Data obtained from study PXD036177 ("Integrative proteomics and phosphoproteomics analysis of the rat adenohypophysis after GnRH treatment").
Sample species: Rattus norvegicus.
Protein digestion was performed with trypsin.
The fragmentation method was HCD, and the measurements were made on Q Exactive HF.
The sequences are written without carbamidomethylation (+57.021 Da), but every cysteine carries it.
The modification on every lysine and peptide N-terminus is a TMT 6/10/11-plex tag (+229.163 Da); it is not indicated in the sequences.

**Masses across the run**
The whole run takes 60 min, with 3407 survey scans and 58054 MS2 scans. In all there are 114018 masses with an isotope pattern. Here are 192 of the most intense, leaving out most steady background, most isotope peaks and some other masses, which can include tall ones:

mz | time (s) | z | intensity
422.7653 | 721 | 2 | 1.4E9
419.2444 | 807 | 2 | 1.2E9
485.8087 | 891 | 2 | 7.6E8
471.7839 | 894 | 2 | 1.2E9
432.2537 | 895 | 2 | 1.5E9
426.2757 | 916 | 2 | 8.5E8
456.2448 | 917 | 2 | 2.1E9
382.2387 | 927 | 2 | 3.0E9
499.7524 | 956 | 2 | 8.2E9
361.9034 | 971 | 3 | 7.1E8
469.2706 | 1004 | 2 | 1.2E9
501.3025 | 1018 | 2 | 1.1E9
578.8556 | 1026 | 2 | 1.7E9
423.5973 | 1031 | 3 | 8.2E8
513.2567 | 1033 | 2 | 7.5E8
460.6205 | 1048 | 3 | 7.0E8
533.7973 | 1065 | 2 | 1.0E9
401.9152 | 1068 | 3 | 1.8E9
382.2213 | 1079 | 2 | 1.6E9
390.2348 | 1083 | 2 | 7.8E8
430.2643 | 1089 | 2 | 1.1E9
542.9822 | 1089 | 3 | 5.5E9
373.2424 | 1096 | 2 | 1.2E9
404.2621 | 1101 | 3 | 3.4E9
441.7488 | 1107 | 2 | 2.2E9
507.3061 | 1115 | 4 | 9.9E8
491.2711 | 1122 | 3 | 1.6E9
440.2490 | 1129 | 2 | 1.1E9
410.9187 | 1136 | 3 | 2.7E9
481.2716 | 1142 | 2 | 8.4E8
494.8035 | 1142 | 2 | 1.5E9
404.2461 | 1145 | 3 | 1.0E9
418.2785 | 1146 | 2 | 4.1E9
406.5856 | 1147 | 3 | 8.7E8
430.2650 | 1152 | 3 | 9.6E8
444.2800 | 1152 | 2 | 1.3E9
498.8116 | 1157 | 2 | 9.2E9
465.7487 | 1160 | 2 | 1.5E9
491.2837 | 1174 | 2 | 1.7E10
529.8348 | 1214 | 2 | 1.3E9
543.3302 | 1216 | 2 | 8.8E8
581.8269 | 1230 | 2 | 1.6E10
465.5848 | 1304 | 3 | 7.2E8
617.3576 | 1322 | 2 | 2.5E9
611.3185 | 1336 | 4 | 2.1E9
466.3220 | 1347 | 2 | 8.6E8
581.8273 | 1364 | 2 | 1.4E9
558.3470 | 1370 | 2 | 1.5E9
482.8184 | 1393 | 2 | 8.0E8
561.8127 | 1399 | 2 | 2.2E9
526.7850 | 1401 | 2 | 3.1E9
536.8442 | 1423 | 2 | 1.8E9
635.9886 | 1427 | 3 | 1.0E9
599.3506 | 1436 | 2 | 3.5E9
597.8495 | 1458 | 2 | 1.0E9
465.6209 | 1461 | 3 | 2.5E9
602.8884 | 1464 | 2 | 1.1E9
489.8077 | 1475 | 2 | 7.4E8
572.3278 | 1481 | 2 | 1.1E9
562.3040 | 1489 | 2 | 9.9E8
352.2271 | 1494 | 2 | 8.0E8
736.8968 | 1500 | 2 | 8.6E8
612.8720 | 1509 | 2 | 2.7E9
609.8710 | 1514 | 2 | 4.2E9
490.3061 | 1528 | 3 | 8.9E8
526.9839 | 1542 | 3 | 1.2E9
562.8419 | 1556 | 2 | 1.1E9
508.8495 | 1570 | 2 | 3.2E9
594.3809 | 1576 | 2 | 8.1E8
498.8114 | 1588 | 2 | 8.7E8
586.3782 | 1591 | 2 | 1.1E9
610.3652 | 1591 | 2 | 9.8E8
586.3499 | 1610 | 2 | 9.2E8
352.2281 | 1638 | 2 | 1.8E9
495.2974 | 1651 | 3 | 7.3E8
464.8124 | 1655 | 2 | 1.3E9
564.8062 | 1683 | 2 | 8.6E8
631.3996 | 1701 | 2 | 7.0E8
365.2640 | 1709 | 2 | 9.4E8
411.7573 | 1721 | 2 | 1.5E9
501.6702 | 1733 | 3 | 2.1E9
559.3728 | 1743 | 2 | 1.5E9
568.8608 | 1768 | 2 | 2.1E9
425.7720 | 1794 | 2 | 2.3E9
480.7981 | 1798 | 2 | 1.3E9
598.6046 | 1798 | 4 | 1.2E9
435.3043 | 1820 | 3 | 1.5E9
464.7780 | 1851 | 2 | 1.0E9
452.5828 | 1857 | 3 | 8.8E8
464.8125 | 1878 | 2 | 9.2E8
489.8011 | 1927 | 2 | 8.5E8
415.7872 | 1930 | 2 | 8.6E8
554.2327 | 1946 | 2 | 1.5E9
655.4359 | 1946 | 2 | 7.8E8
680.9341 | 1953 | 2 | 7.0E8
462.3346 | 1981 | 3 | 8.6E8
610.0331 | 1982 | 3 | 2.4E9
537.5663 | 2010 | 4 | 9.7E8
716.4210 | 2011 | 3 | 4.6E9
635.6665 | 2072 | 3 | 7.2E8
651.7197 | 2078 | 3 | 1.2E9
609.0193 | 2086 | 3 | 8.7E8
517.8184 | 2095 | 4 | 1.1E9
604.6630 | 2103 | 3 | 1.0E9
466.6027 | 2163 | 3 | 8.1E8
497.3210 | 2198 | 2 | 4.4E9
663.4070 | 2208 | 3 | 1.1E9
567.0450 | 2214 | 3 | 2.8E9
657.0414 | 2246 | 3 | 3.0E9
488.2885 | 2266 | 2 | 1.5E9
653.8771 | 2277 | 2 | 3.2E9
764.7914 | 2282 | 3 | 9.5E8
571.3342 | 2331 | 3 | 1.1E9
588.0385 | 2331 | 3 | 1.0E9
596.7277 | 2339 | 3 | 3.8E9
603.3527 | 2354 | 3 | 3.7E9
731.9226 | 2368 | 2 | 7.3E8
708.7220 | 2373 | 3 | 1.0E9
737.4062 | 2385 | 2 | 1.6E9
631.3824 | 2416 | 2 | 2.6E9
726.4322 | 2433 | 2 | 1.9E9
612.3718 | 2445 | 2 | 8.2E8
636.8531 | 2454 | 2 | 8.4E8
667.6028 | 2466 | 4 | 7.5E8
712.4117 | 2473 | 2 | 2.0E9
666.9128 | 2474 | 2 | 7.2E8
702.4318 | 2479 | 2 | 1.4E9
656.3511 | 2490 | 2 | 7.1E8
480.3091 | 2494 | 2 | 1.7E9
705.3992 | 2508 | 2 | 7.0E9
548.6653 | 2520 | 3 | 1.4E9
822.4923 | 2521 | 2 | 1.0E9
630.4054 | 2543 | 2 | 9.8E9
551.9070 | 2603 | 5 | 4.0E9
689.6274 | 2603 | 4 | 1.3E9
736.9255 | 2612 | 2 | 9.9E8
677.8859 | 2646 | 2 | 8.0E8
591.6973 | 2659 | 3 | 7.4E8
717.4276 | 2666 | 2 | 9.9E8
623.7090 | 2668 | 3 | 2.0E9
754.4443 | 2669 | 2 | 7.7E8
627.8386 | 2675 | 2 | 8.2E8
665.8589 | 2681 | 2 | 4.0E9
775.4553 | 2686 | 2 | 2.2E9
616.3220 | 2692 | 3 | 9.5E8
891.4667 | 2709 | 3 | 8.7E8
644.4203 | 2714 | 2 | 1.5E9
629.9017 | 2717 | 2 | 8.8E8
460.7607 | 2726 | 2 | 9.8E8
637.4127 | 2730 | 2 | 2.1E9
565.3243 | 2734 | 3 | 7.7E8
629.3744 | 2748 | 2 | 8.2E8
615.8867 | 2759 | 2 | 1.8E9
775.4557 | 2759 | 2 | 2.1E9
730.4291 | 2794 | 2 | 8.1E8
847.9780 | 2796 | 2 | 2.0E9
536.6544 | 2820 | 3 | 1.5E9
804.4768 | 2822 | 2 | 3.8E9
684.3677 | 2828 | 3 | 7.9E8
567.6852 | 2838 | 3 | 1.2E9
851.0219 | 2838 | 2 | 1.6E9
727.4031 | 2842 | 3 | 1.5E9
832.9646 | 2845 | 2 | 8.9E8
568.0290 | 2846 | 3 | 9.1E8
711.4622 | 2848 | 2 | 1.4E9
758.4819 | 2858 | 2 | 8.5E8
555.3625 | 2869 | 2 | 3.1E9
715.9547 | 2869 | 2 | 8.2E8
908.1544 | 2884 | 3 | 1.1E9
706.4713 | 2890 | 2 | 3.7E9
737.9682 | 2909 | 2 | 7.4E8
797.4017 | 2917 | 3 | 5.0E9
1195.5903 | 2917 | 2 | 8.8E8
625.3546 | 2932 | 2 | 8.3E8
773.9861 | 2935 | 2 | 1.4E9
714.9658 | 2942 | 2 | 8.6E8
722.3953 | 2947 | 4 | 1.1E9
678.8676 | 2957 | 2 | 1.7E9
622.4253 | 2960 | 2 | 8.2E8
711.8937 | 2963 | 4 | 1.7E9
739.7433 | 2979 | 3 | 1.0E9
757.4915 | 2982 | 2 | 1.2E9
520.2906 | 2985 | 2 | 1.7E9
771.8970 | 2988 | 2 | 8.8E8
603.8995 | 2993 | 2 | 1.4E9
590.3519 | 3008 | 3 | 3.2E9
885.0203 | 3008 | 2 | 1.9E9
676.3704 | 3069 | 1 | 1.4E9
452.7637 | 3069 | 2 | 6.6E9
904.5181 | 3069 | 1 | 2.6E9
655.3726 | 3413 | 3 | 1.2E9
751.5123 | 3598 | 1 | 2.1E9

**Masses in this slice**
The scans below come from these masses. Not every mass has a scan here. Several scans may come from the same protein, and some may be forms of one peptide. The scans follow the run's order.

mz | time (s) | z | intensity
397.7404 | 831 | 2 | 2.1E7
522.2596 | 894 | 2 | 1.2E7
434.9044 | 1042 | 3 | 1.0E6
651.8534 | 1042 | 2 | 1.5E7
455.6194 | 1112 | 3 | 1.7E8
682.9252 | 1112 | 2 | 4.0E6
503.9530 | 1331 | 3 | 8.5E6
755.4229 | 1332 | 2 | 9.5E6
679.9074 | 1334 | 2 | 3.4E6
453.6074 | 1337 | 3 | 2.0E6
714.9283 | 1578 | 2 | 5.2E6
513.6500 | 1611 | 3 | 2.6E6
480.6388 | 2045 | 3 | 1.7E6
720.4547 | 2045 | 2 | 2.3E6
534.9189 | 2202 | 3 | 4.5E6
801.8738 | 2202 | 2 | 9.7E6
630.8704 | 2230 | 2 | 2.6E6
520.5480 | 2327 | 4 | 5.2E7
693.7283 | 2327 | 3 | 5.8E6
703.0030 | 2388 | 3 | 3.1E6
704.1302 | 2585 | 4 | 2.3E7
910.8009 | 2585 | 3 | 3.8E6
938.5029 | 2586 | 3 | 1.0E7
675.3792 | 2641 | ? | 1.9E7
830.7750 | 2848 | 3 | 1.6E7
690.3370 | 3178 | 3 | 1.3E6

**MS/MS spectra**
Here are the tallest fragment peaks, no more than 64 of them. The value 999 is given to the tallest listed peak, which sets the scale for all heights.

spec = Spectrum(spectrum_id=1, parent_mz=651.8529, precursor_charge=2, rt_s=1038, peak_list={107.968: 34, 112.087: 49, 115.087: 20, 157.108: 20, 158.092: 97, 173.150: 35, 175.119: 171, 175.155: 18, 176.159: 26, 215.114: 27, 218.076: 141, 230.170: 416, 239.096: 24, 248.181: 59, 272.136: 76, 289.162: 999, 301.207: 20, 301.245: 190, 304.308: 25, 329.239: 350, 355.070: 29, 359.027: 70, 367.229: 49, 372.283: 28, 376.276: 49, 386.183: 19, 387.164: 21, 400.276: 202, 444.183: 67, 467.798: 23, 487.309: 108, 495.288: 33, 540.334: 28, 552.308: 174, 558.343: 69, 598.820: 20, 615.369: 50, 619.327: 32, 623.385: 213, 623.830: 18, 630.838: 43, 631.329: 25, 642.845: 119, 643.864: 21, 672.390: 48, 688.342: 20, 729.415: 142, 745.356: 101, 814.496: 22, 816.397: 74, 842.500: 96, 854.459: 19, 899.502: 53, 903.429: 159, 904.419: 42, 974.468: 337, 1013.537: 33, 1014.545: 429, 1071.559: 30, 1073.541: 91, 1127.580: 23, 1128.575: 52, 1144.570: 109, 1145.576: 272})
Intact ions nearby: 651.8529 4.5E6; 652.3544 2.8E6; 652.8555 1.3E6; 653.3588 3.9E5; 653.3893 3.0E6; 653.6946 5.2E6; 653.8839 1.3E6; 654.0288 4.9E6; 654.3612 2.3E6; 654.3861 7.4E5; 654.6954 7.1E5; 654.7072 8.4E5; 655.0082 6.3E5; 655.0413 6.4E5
Peak assignments:
ion	m/z
immonium R-NH3	112.087
y1-H2O	157.108
y1-NH3	158.092
y1	175.119
y2-NH3	215.114
cleaved tag	230.170
y3-NH3	272.136
y3	289.162
a1	301.245
b1	329.239
a2	372.283
y4-H2O	386.183
y4-NH3	387.164
b2	400.276
y5-NH3	444.183
b3	487.309
b4-H2O	540.334
b4	558.343
b5	615.369
p-H2O(2+)	642.845
b6	672.390
y8	688.342
b7	729.415
y9	745.356
a8	814.496
y10	816.397
b8	842.500
y11	903.429
y12	974.468
b10	1014.545
b11	1071.559
b12	1128.575
Sequence: VASAGGGIGDGGR (prob. 99%)
From: Dynamin-1-like protein (Dnm1l, O35303)

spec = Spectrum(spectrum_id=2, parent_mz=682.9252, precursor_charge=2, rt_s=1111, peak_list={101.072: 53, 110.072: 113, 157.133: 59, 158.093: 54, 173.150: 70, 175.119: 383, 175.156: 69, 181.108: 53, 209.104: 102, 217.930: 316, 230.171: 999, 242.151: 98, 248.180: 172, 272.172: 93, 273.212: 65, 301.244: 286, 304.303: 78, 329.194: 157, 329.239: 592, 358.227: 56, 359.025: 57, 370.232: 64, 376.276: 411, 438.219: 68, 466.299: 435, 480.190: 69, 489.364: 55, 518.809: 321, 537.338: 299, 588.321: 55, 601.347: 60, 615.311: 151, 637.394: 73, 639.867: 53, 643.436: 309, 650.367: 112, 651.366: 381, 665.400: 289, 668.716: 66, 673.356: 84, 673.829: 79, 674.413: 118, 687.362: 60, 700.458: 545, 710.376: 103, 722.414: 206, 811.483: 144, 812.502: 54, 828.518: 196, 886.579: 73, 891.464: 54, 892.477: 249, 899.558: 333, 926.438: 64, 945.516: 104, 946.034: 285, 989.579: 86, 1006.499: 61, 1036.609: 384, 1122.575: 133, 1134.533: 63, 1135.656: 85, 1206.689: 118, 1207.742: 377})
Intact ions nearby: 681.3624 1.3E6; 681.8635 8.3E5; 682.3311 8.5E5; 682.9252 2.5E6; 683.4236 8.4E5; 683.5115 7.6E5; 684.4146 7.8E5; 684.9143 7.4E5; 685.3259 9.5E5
Peak assignments:
ion	m/z
immonium Q	101.072
immonium H	110.072
internal HA-CO	181.108
internal HA	209.104
cleaved tag	230.171
a1	301.244
b1	329.239
y1	376.276
b2	466.299
y2	489.364
y8(2+)	518.809
b3	537.338
y4	643.436
b4	665.400
p-NH3(2+)	674.413
y5	700.458
b5	722.414
y6-NH3	811.483
y6	828.518
y7	899.558
b8	989.579
y8	1036.609
Sequence: VHAQGPGLK (prob. 99%)
From: Filamin B (Flnb, A0A0G2JXT8)

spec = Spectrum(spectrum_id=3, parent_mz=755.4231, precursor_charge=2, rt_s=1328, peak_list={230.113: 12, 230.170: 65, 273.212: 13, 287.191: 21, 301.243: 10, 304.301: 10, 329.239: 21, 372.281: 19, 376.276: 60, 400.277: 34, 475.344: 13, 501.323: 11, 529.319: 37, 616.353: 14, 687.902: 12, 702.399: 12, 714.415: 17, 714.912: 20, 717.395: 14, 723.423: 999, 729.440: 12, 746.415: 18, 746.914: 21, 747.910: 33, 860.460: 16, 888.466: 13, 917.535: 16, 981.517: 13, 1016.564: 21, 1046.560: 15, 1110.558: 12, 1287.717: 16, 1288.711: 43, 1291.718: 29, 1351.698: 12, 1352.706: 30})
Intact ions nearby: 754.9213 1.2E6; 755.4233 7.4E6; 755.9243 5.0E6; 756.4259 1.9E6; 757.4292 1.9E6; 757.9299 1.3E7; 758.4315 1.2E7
Peak assignments:
ion	m/z
cleaved tag	230.170
b1	287.191
a2	372.281
y1	376.276
b2	400.277
y2	475.344
a3	501.323
b3	529.319
b4	616.353
b5	717.395
p-CH4SO(2+)	723.423
y5-CH4SO	729.440
p-H2O(2+)	746.415
p-NH3(2+)	746.914
b7	888.466
y7	981.517
y8	1110.558
Sequence: GIESTGNM[Oxidation]VK (prob. 99%)
From: Filamin B (Flnb, A0A0G2JXT8)

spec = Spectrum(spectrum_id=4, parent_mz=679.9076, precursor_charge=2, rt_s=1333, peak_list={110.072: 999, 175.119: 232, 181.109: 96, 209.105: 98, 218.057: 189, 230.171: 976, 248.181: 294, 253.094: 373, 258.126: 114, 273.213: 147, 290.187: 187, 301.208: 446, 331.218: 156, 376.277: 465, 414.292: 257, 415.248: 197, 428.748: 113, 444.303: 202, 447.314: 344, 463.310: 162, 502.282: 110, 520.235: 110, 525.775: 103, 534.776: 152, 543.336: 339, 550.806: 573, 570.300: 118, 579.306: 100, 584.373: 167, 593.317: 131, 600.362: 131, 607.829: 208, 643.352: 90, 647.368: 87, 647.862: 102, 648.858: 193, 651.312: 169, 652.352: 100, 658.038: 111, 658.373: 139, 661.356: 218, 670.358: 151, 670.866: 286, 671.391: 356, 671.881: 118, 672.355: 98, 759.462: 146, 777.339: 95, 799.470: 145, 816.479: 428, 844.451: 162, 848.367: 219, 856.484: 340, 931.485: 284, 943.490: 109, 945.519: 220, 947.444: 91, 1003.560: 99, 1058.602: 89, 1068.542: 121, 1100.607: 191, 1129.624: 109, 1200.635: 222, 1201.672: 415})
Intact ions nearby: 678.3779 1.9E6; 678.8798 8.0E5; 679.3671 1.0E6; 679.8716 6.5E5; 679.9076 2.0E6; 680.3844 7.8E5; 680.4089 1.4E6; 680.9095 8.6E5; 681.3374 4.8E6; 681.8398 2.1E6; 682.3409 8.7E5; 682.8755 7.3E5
Peak assignments:
ion	m/z
cleaved tag	230.171
a1	273.213
b1	301.208
y1	376.277
b2	414.292
y2	447.314
b3	543.336
b4	600.362
p-NH3(2+)	671.391
y5	759.462
y6	816.479
y7	945.519
y8	1058.602
Sequence: AIEGPSQAK (prob. 99%)
From: Filamin B (Flnb, A0A0G2JXT8)

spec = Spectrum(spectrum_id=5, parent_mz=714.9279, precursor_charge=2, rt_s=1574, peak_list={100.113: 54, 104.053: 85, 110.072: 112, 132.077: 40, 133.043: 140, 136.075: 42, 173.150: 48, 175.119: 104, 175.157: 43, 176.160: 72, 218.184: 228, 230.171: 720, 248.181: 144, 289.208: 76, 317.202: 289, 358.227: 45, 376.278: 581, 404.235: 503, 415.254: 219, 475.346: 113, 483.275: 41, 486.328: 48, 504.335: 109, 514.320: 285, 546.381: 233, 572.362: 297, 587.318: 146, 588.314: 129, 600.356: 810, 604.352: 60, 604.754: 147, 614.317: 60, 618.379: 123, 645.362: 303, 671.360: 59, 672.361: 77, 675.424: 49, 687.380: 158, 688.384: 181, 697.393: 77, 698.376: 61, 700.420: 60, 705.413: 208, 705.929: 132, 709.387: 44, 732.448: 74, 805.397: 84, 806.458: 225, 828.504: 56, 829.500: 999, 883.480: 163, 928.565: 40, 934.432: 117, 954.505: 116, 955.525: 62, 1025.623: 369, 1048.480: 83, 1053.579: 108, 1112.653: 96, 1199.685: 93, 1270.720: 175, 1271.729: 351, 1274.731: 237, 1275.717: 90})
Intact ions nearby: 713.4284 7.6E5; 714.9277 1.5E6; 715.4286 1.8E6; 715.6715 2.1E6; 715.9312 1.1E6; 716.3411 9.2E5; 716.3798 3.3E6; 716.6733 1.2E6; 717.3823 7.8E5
Peak assignments:
ion	m/z
cleaved tag	230.171
a1	289.208
b1	317.202
y1	376.278
b2	404.235
y6(2+)	415.254
y2	475.346
b3-H2O	483.275
y3	546.381
a4	572.362
b4	600.356
y4	675.424
p-H2O(2+)	705.929
y5	732.448
y6	829.500
b7	883.480
y7	928.565
b8	954.505
y8	1025.623
b9	1053.579
y9	1112.653
Sequence: SSPVPGEAVK (prob. 99%)
From: Filamin B (Flnb, A0A0G2JXT8)

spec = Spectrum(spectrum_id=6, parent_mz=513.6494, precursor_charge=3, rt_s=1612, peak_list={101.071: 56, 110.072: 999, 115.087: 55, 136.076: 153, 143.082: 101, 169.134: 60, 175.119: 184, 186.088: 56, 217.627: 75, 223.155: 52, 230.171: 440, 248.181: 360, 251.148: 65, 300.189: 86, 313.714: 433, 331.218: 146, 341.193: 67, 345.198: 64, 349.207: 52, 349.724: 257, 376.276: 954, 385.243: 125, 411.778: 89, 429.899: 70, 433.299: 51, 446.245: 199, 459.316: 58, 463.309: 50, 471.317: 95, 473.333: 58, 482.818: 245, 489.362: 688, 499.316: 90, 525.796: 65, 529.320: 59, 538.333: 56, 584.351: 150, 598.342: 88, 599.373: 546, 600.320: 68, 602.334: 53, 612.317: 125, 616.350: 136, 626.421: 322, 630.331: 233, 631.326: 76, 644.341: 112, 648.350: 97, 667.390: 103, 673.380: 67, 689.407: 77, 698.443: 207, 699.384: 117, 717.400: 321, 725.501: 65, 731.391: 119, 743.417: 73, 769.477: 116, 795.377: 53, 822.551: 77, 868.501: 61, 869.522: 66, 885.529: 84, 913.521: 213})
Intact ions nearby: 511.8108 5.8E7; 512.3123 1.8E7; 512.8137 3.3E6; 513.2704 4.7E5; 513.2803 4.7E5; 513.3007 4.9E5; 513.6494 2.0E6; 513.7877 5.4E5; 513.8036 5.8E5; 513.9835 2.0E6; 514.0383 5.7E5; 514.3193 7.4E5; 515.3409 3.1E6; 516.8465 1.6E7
Peak assignments:
ion	m/z
immonium H	110.072
cleaved tag	230.171
y3(2+)	313.714
b1	331.218
y1	376.276
y5(2+)	411.778
y2	489.362
b8(2+)	525.796
b3	529.320
b4-H2O	598.342
b4	616.350
y3	626.421
a5	689.407
b5-H2O	699.384
b5	717.400
y5	822.551
a7	885.529
b7	913.521
Sequence: TPTSTPVHLK (prob. 99%)
From: YEATS domain-containing protein 2 (Yeats2, A6JSC0)

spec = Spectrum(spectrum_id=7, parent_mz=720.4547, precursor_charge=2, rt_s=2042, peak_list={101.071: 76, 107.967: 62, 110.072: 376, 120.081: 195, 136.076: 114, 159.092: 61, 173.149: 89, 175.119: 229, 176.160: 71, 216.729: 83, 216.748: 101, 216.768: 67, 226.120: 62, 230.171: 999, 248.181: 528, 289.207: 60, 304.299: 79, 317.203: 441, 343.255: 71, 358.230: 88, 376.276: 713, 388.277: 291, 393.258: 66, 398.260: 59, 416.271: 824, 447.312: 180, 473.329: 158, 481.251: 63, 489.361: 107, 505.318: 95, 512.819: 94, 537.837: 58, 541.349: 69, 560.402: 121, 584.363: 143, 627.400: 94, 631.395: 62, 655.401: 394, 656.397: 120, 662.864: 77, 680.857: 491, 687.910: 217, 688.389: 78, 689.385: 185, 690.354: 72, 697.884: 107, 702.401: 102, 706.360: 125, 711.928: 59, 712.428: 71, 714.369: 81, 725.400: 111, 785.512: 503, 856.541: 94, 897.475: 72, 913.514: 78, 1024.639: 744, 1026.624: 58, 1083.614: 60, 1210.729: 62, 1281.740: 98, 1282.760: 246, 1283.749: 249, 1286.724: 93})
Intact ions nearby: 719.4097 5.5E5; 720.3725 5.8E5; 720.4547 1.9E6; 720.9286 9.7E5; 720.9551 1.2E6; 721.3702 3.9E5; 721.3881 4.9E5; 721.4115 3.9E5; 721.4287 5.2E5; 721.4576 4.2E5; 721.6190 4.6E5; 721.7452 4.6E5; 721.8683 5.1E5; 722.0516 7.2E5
Peak assignments:
ion	m/z
immonium Q	101.071
internal PQ	226.120
cleaved tag	230.171
a1	289.207
b1	317.203
y1	376.276
a2	388.277
y5(2+)	393.258
b2-H2O	398.260
b2	416.271
y2	447.312
y8(2+)	512.819
y3	560.402
b4	584.363
a5	627.400
b5	655.401
p-NH3(2+)	711.928
p-NH3(2+) isotope	712.428
y5	785.512
y6	856.541
y8	1024.639
Sequence: SVPAAPQLAK (prob. 99%)
From: YEATS domain-containing protein 2 (Yeats2, A6JSC0)

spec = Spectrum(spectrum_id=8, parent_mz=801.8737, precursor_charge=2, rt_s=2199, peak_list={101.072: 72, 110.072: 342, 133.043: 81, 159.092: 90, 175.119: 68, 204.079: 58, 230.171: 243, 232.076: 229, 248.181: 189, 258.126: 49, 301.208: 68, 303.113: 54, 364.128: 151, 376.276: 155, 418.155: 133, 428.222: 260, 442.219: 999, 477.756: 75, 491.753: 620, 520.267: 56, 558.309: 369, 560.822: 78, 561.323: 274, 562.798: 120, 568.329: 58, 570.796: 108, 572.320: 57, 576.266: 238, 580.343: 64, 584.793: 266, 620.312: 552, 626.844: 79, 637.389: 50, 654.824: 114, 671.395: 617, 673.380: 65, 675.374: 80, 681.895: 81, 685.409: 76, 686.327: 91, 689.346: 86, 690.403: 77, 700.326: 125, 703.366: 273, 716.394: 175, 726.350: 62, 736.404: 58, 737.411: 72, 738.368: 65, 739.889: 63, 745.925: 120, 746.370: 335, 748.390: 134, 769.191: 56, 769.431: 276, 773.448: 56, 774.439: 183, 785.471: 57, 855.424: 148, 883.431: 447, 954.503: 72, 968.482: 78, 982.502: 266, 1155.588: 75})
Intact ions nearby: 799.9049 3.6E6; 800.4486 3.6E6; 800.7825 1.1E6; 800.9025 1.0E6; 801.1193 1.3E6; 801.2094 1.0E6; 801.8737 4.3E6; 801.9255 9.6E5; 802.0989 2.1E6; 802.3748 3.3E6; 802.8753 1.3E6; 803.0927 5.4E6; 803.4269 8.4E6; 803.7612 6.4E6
Peak assignments:
ion	m/z
immonium H	110.072
immonium C(cam)	133.043
immonium W	159.092
internal AC-CO	204.079
cleaved tag	230.171
internal AC	232.076
internal WA	258.126
b1	301.208
internal ACA	303.113
y3	364.128
internal WAC	418.155
b6(2+)	442.219
b7(2+)	491.753
b3	576.266
b8(2+)	584.793
b9(2+)	620.312
b4	689.346
b10(2+)	700.326
b5	746.370
b6	883.431
a7	954.503
b7	982.502
Sequence: ACDLGHVWACAN (prob. 99%)
From: Cytochrome c oxidase assembly factor 7 (Coa7, A6JYU7)

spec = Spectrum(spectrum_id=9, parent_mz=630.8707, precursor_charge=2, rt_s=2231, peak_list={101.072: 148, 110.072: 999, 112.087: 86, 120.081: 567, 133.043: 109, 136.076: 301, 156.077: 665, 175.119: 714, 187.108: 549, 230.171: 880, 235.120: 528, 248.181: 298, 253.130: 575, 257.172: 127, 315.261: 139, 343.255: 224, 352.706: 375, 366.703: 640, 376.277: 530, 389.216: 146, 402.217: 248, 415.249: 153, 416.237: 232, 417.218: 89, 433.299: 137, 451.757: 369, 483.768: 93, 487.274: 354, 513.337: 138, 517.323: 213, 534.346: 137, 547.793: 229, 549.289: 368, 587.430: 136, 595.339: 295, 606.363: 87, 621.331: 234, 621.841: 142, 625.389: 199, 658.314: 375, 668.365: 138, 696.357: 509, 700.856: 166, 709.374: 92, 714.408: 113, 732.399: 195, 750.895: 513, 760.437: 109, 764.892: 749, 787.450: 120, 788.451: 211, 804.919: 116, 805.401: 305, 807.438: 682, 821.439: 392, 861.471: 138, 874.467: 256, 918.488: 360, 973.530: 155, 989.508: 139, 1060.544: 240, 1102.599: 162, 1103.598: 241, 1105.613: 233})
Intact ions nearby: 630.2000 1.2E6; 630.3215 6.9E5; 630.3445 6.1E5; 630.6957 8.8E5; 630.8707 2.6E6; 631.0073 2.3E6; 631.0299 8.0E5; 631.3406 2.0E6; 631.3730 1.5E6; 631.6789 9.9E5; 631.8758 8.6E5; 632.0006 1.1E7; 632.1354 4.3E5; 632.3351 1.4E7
Peak assignments:
ion	m/z
immonium R-NH3	112.087
y1	175.119
cleaved tag	230.171
a1	315.261
b1	343.255
b6	760.437
y8	787.450
b7	874.467
y9	918.488
b8	973.530
Sequence: LMTGAGNVLR (prob. 85%)
From: Sodium/calcium exchanger 2 (Slc8a2, P48768)
Likely interfering peptide: HLDHVAALFPGDVDR [z=3] - y3 389.216, b3 595.339, y6 658.314, b4 732.399, y9 989.508, y10 1060.544

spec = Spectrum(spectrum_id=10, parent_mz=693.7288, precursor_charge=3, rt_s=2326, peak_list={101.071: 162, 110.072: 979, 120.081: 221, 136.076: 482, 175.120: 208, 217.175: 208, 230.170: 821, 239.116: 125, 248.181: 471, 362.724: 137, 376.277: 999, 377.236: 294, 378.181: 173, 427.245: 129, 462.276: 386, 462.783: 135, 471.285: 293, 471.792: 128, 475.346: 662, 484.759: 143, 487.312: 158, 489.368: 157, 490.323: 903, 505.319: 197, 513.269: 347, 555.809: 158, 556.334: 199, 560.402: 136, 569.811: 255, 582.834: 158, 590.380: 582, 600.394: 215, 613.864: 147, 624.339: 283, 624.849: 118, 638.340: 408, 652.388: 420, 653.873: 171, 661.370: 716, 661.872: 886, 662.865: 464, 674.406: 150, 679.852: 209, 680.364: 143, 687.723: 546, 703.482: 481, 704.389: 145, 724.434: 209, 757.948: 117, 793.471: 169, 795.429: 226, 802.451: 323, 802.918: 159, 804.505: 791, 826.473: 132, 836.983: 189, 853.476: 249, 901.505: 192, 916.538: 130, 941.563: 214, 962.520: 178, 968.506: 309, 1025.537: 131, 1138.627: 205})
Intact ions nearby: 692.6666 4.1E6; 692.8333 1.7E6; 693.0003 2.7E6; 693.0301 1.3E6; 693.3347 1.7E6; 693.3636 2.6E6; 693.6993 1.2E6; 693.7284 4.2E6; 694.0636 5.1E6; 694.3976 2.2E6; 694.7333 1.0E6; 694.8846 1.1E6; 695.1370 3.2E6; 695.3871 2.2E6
Peak assignments:
ion	m/z
immonium H	110.072
immonium F	120.081
cleaved tag	230.170
internal HT	239.116
b4(2+)	362.724
y1	376.277
b1	377.236
b5(2+)	427.245
y6-H2O(2+)	462.276
y6(2+)	471.285
y2	475.346
b6(2+)	484.759
b2	490.323
b7(2+)	513.269
y8(2+)	556.334
b8(2+)	569.811
y3	590.380
b9(2+)	638.340
b10-H2O(2+)	679.852
p-H2O(3+)	687.723
b4	724.434
y12(2+)	795.429
b12(2+)	802.918
y5	804.505
b5	853.476
y6	941.563
b6	968.506
b7	1025.537
b8	1138.627
Sequence: FIPHEN[Deamidated]GIHTIDVK (prob. 99%)
From: Filamin B (Flnb, A0A0G2JXT8)

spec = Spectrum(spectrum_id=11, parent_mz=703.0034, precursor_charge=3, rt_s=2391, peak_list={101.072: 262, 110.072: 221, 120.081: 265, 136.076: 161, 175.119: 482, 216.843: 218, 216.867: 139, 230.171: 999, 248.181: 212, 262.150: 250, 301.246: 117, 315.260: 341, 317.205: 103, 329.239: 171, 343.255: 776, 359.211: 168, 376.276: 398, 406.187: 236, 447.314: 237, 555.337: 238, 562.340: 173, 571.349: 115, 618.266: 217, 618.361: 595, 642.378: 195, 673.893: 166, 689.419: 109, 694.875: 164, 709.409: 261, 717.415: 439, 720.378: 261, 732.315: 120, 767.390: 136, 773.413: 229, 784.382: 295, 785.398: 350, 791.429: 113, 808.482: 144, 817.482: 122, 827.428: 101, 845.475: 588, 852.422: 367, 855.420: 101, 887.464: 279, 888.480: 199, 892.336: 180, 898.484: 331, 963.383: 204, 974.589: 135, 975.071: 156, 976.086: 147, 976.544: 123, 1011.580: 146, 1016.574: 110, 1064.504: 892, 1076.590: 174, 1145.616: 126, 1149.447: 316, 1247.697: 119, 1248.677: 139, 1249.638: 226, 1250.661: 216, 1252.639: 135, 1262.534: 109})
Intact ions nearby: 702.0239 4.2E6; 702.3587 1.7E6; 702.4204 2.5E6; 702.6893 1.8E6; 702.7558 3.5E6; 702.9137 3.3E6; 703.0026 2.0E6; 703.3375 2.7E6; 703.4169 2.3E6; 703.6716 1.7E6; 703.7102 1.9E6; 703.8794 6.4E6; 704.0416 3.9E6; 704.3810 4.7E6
Peak assignments:
ion	m/z
immonium Q	101.072
immonium F	120.081
y1	175.119
cleaved tag	230.171
b1	317.205
y3	406.187
y5	618.266
a5	689.419
b5	717.415
y6	732.315
a6	817.482
b6	845.475
y7	892.336
y8	963.383
y10	1149.447
y11	1262.534
Sequence: SPFGVQIGEACNPN[Deamidated]ACR (prob. 95%)
From: Filamin B (Flnb, A0A0G2JXT8)

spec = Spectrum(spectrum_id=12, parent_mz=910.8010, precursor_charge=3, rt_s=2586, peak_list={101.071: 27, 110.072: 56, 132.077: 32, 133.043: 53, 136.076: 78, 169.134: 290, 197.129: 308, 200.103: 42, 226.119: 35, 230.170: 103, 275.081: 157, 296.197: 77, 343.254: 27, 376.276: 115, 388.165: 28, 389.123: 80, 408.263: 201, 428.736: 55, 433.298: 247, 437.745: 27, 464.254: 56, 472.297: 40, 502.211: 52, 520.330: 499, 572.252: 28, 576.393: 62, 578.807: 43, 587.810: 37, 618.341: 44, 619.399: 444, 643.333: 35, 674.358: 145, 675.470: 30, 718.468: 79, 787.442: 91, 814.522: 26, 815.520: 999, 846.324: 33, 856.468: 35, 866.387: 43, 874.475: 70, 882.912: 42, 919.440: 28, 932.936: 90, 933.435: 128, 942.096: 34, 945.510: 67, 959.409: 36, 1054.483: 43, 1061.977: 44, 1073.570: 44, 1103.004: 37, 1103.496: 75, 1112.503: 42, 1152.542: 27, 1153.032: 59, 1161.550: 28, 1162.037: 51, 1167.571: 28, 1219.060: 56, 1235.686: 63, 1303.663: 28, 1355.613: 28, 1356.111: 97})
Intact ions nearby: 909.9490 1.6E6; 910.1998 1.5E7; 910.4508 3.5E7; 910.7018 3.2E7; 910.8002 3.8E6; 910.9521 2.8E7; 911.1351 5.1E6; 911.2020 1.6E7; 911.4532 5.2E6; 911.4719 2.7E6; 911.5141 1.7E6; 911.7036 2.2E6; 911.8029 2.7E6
Peak assignments:
ion	m/z
immonium Q	101.071
immonium C(cam)	133.043
immonium Y	136.076
cleaved tag	230.170
y1	376.276
y3	576.393
y9(2+)	618.341
y10-NH3(2+)	674.358
b8	1054.483
b9	1167.571
y9	1235.686
Sequence: NGSCGVSYIAQEPGNYEVSIK (prob. 90%)
From: Filamin B (Flnb, A0A0G2JXT8)

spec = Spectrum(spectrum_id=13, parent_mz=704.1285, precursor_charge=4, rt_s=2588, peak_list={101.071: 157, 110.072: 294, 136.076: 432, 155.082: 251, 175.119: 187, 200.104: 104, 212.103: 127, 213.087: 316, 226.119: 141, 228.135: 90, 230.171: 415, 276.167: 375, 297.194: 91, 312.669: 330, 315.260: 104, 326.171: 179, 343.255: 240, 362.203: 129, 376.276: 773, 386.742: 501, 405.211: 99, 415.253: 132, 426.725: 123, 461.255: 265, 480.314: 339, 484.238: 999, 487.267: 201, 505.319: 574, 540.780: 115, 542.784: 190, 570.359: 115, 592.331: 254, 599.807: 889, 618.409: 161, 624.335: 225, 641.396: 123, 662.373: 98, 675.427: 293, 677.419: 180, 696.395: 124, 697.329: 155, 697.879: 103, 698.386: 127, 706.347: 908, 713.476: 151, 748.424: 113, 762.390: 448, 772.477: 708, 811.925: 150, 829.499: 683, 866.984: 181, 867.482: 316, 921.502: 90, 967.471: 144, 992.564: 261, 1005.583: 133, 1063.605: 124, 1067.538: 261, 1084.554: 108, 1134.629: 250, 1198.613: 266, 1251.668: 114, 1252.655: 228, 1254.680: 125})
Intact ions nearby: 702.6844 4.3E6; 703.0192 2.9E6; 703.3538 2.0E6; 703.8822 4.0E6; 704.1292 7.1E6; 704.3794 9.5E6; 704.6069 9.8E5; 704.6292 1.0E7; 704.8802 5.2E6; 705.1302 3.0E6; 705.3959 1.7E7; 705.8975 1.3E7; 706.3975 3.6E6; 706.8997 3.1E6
Peak assignments:
ion	m/z
immonium Q	101.071
immonium H	110.072
immonium Y	136.076
internal GP	155.082
internal QA	200.104
internal NP	212.103
internal PD	213.087
internal VQ	228.135
cleaved tag	230.171
a1	315.260
internal PDL	326.171
b1	343.255
y1	376.276
y5(2+)	386.742
y6(2+)	415.253
b7(2+)	461.255
b2	480.314
y2	505.319
b8(2+)	542.784
b9(2+)	599.807
y3	618.409
internal PDLVQA	624.335
y4	675.427
b11-NH3(2+)	697.329
b12(2+)	762.390
y5	772.477
b13(2+)	811.925
y6	829.499
b7	921.502
y7	992.564
y8	1063.605
b8	1084.554
b9	1198.613
Sequence: IHPATGDYNPDLVQAYGPGLEK (prob. 99%)
From: Filamin B (Flnb, A0A0G2JXT8)

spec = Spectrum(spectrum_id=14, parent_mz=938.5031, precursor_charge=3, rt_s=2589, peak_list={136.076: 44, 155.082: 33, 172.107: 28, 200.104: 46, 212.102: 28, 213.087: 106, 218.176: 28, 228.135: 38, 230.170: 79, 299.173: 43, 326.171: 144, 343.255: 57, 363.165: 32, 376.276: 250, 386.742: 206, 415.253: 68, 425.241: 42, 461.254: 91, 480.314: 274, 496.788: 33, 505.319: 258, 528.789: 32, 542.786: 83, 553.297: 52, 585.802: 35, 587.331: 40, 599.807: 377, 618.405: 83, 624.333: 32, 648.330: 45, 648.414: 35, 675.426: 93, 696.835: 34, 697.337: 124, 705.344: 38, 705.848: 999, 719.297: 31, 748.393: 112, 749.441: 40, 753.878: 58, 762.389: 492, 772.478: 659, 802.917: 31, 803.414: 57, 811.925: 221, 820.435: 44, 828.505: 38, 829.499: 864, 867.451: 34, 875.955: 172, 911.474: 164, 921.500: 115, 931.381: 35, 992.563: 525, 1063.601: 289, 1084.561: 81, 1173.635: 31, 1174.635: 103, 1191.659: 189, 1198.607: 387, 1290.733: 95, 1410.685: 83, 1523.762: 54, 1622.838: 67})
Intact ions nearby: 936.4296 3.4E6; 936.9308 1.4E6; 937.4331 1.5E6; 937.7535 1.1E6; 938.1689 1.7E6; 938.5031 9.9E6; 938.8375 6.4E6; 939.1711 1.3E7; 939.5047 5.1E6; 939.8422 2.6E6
Same neutral mass as scan 13, in a different charge state and at about the same time. The peaks in common include that scan's y3, y4, y5, y5(2+), y6, y6(2+), y7 and y8.
Peak assignments:
ion	m/z
immonium Y	136.076
internal GP	155.082
internal QA-CO	172.107
internal QA	200.104
internal NP	212.102
internal PD	213.087
internal VQ	228.135
cleaved tag	230.170
internal VQA	299.173
internal PDL	326.171
b1	343.255
internal QAY	363.165
y1	376.276
y5(2+)	386.742
y6(2+)	415.253
internal PDLV	425.241
b7(2+)	461.254
b2	480.314
y7(2+)	496.788
y2	505.319
b8(2+)	542.786
internal PDLVQ	553.297
y9-H2O(2+)	587.331
b9(2+)	599.807
y3	618.405
internal PDLVQA	624.333
b10(2+)	648.330
y4	675.426
b11-NH3(2+)	697.337
b11(2+)	705.848
b12-NH3(2+)	753.878
b12(2+)	762.389
y5	772.478
b13-H2O(2+)	802.917
b13-NH3(2+)	803.414
b13(2+)	811.925
y6	829.499
b14(2+)	875.955
b15(2+)	911.474
b7	921.500
y7	992.563
y8	1063.601
b8	1084.561
y9-NH3	1174.635
y9	1191.659
b9	1198.607
y10	1290.733
b11	1410.685
b12	1523.762
b13	1622.838
Sequence: IHPATGDYNPDLVQAYGPGLEK (prob. 99%)
From: Filamin B (Flnb, A0A0G2JXT8)

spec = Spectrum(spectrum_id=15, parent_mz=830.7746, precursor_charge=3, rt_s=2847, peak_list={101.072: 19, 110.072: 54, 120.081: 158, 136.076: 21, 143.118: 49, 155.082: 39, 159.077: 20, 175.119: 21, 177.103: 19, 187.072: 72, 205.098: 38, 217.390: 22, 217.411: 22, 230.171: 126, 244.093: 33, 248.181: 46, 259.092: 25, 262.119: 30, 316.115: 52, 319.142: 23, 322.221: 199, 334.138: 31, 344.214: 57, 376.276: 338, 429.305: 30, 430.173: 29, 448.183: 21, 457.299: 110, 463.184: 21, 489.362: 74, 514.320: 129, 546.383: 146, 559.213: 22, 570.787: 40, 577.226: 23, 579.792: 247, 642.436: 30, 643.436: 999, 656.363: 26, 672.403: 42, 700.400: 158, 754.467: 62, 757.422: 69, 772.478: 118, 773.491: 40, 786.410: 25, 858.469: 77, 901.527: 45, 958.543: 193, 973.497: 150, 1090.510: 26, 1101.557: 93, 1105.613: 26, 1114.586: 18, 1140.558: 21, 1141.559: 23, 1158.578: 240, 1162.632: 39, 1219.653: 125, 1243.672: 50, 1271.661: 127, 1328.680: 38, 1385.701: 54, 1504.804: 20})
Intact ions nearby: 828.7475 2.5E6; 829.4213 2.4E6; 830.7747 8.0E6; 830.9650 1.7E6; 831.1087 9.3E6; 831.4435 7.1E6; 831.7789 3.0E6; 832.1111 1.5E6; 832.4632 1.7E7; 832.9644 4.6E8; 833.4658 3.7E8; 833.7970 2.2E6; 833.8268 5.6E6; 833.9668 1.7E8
Peak assignments:
ion	m/z
immonium Q	101.072
immonium F	120.081
internal PG	155.082
internal GT	159.077
internal GF-CO	177.103
internal GE	187.072
internal GF	205.098
cleaved tag	230.171
internal DQ	244.093
internal EE	259.092
internal GGF	262.119
internal GEE	316.115
internal GGFG	319.142
y4(2+)	322.221
internal FGE	334.138
b1	344.214
y1	376.276
a2	429.305
b2	457.299
internal FGEE	463.184
y2	489.362
b3	514.320
y3	546.383
y4	643.436
a4	672.403
b4	700.400
y5-H2O	754.467
b5	757.422
y5	772.478
b6	858.469
y6	901.527
y7	958.543
b7	973.497
b8	1101.557
y8	1105.613
b9-H2O	1140.558
b9-NH3	1141.559
b9	1158.578
y9	1162.632
y10	1219.653
a10	1243.672
b10	1271.661
b11	1328.680
b12	1385.701
Sequence: NIGWGTDQGIGGFGEEPGIK (prob. 99%)
From: Haloacid dehalogenase-like hydrolase domain-containing protein 2 (Hdhd2, Q6QI86)

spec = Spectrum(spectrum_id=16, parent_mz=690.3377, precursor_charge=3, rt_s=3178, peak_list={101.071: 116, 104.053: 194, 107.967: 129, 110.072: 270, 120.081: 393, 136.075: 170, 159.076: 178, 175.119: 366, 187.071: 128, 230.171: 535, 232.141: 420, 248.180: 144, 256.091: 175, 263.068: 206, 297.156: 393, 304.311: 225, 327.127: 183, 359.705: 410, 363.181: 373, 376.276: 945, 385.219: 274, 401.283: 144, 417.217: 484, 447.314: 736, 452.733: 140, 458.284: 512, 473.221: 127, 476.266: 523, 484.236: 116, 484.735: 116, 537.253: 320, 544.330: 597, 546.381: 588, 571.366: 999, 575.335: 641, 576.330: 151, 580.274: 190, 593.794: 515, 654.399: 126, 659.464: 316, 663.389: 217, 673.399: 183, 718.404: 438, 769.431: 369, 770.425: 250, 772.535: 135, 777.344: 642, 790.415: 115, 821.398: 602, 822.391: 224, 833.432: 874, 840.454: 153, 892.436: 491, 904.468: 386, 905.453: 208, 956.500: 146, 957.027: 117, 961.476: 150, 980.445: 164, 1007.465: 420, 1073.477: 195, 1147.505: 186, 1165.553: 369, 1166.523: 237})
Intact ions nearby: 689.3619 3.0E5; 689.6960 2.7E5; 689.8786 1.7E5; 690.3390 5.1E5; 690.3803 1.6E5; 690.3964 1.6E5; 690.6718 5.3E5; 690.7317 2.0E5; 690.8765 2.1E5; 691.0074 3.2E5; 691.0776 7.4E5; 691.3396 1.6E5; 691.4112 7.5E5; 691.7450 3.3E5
Peak assignments:
ion	m/z
immonium M	104.053
y1	175.119
cleaved tag	230.171
y2	232.141
y3	363.181
b2	458.284
y4	476.266
b3	571.366
y5	575.335
b4-CH4SO	654.399
b4	718.404
b5-CH4SO	769.431
y7	821.398
b5	833.432
y8	892.436
b6	904.468
b7	961.476
y9	1007.465
Sequence: LDLM[Oxidation]DAGTDAMDVLMGR (prob. 99%)
From: Dynamin-1-like protein (Dnm1l, O35303)

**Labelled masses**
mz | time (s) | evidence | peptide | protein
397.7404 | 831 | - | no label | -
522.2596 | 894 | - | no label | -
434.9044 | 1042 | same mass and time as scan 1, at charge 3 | VASAGGGIGDGGR | Dnm1l
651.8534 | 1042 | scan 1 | VASAGGGIGDGGR | Dnm1l
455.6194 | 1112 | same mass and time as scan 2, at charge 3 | VHAQGPGLK | Flnb
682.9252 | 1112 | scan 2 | VHAQGPGLK | Flnb
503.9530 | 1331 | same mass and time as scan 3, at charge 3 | GIESTGNM[Oxidation]VK | Flnb
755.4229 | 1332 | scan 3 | GIESTGNM[Oxidation]VK | Flnb
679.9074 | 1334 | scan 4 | AIEGPSQAK | Flnb
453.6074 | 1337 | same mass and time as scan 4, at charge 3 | AIEGPSQAK | Flnb
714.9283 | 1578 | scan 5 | SSPVPGEAVK | Flnb
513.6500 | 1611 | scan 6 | TPTSTPVHLK | Yeats2
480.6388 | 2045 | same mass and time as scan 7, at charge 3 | SVPAAPQLAK | Yeats2
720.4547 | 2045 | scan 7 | SVPAAPQLAK | Yeats2
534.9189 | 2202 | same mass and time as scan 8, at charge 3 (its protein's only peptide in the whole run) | ACDLGHVWACAN | Coa7 (rests on one peptide)
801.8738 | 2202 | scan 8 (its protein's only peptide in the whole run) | ACDLGHVWACAN | Coa7 (rests on one peptide)
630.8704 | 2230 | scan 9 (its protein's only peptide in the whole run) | LMTGAGNVLR | Slc8a2 (rests on one peptide)
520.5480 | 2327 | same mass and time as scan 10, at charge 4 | FIPHEN[Deamidated]GIHTIDVK | Flnb
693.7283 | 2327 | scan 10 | FIPHEN[Deamidated]GIHTIDVK | Flnb
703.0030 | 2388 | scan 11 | SPFGVQIGEACNPN[Deamidated]ACR | Flnb
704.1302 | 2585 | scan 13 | IHPATGDYNPDLVQAYGPGLEK | Flnb
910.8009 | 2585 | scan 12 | NGSCGVSYIAQEPGNYEVSIK | Flnb
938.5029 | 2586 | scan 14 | IHPATGDYNPDLVQAYGPGLEK | Flnb
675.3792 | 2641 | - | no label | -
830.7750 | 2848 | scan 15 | NIGWGTDQGIGGFGEEPGIK | Hdhd2
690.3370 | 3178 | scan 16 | LDLM[Oxidation]DAGTDAMDVLMGR | Dnm1l

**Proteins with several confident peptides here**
- Scans 1 and 16: 2 peptides of Dynamin-1-like protein (Dnm1l, O35303). These scans cover residues 230-246 and 583-595 of its 755 residues.
- Scans 2, 3, 4, 5, 10, 11, 12, 13 and 14: 8 peptides of Filamin B (Flnb, A0A0G2JXT8). These scans cover residues 263-272, 440-456, 585-593, 636-657, 885-894, 1331-1339, 2245-2265 and 2347-2360 of its 2602 residues.
- Scans 6 and 7: 2 peptides of YEATS domain-containing protein 2 (Yeats2, A6JSC0). These scans cover residues 477-486 and 915-924 of its 1405 residues.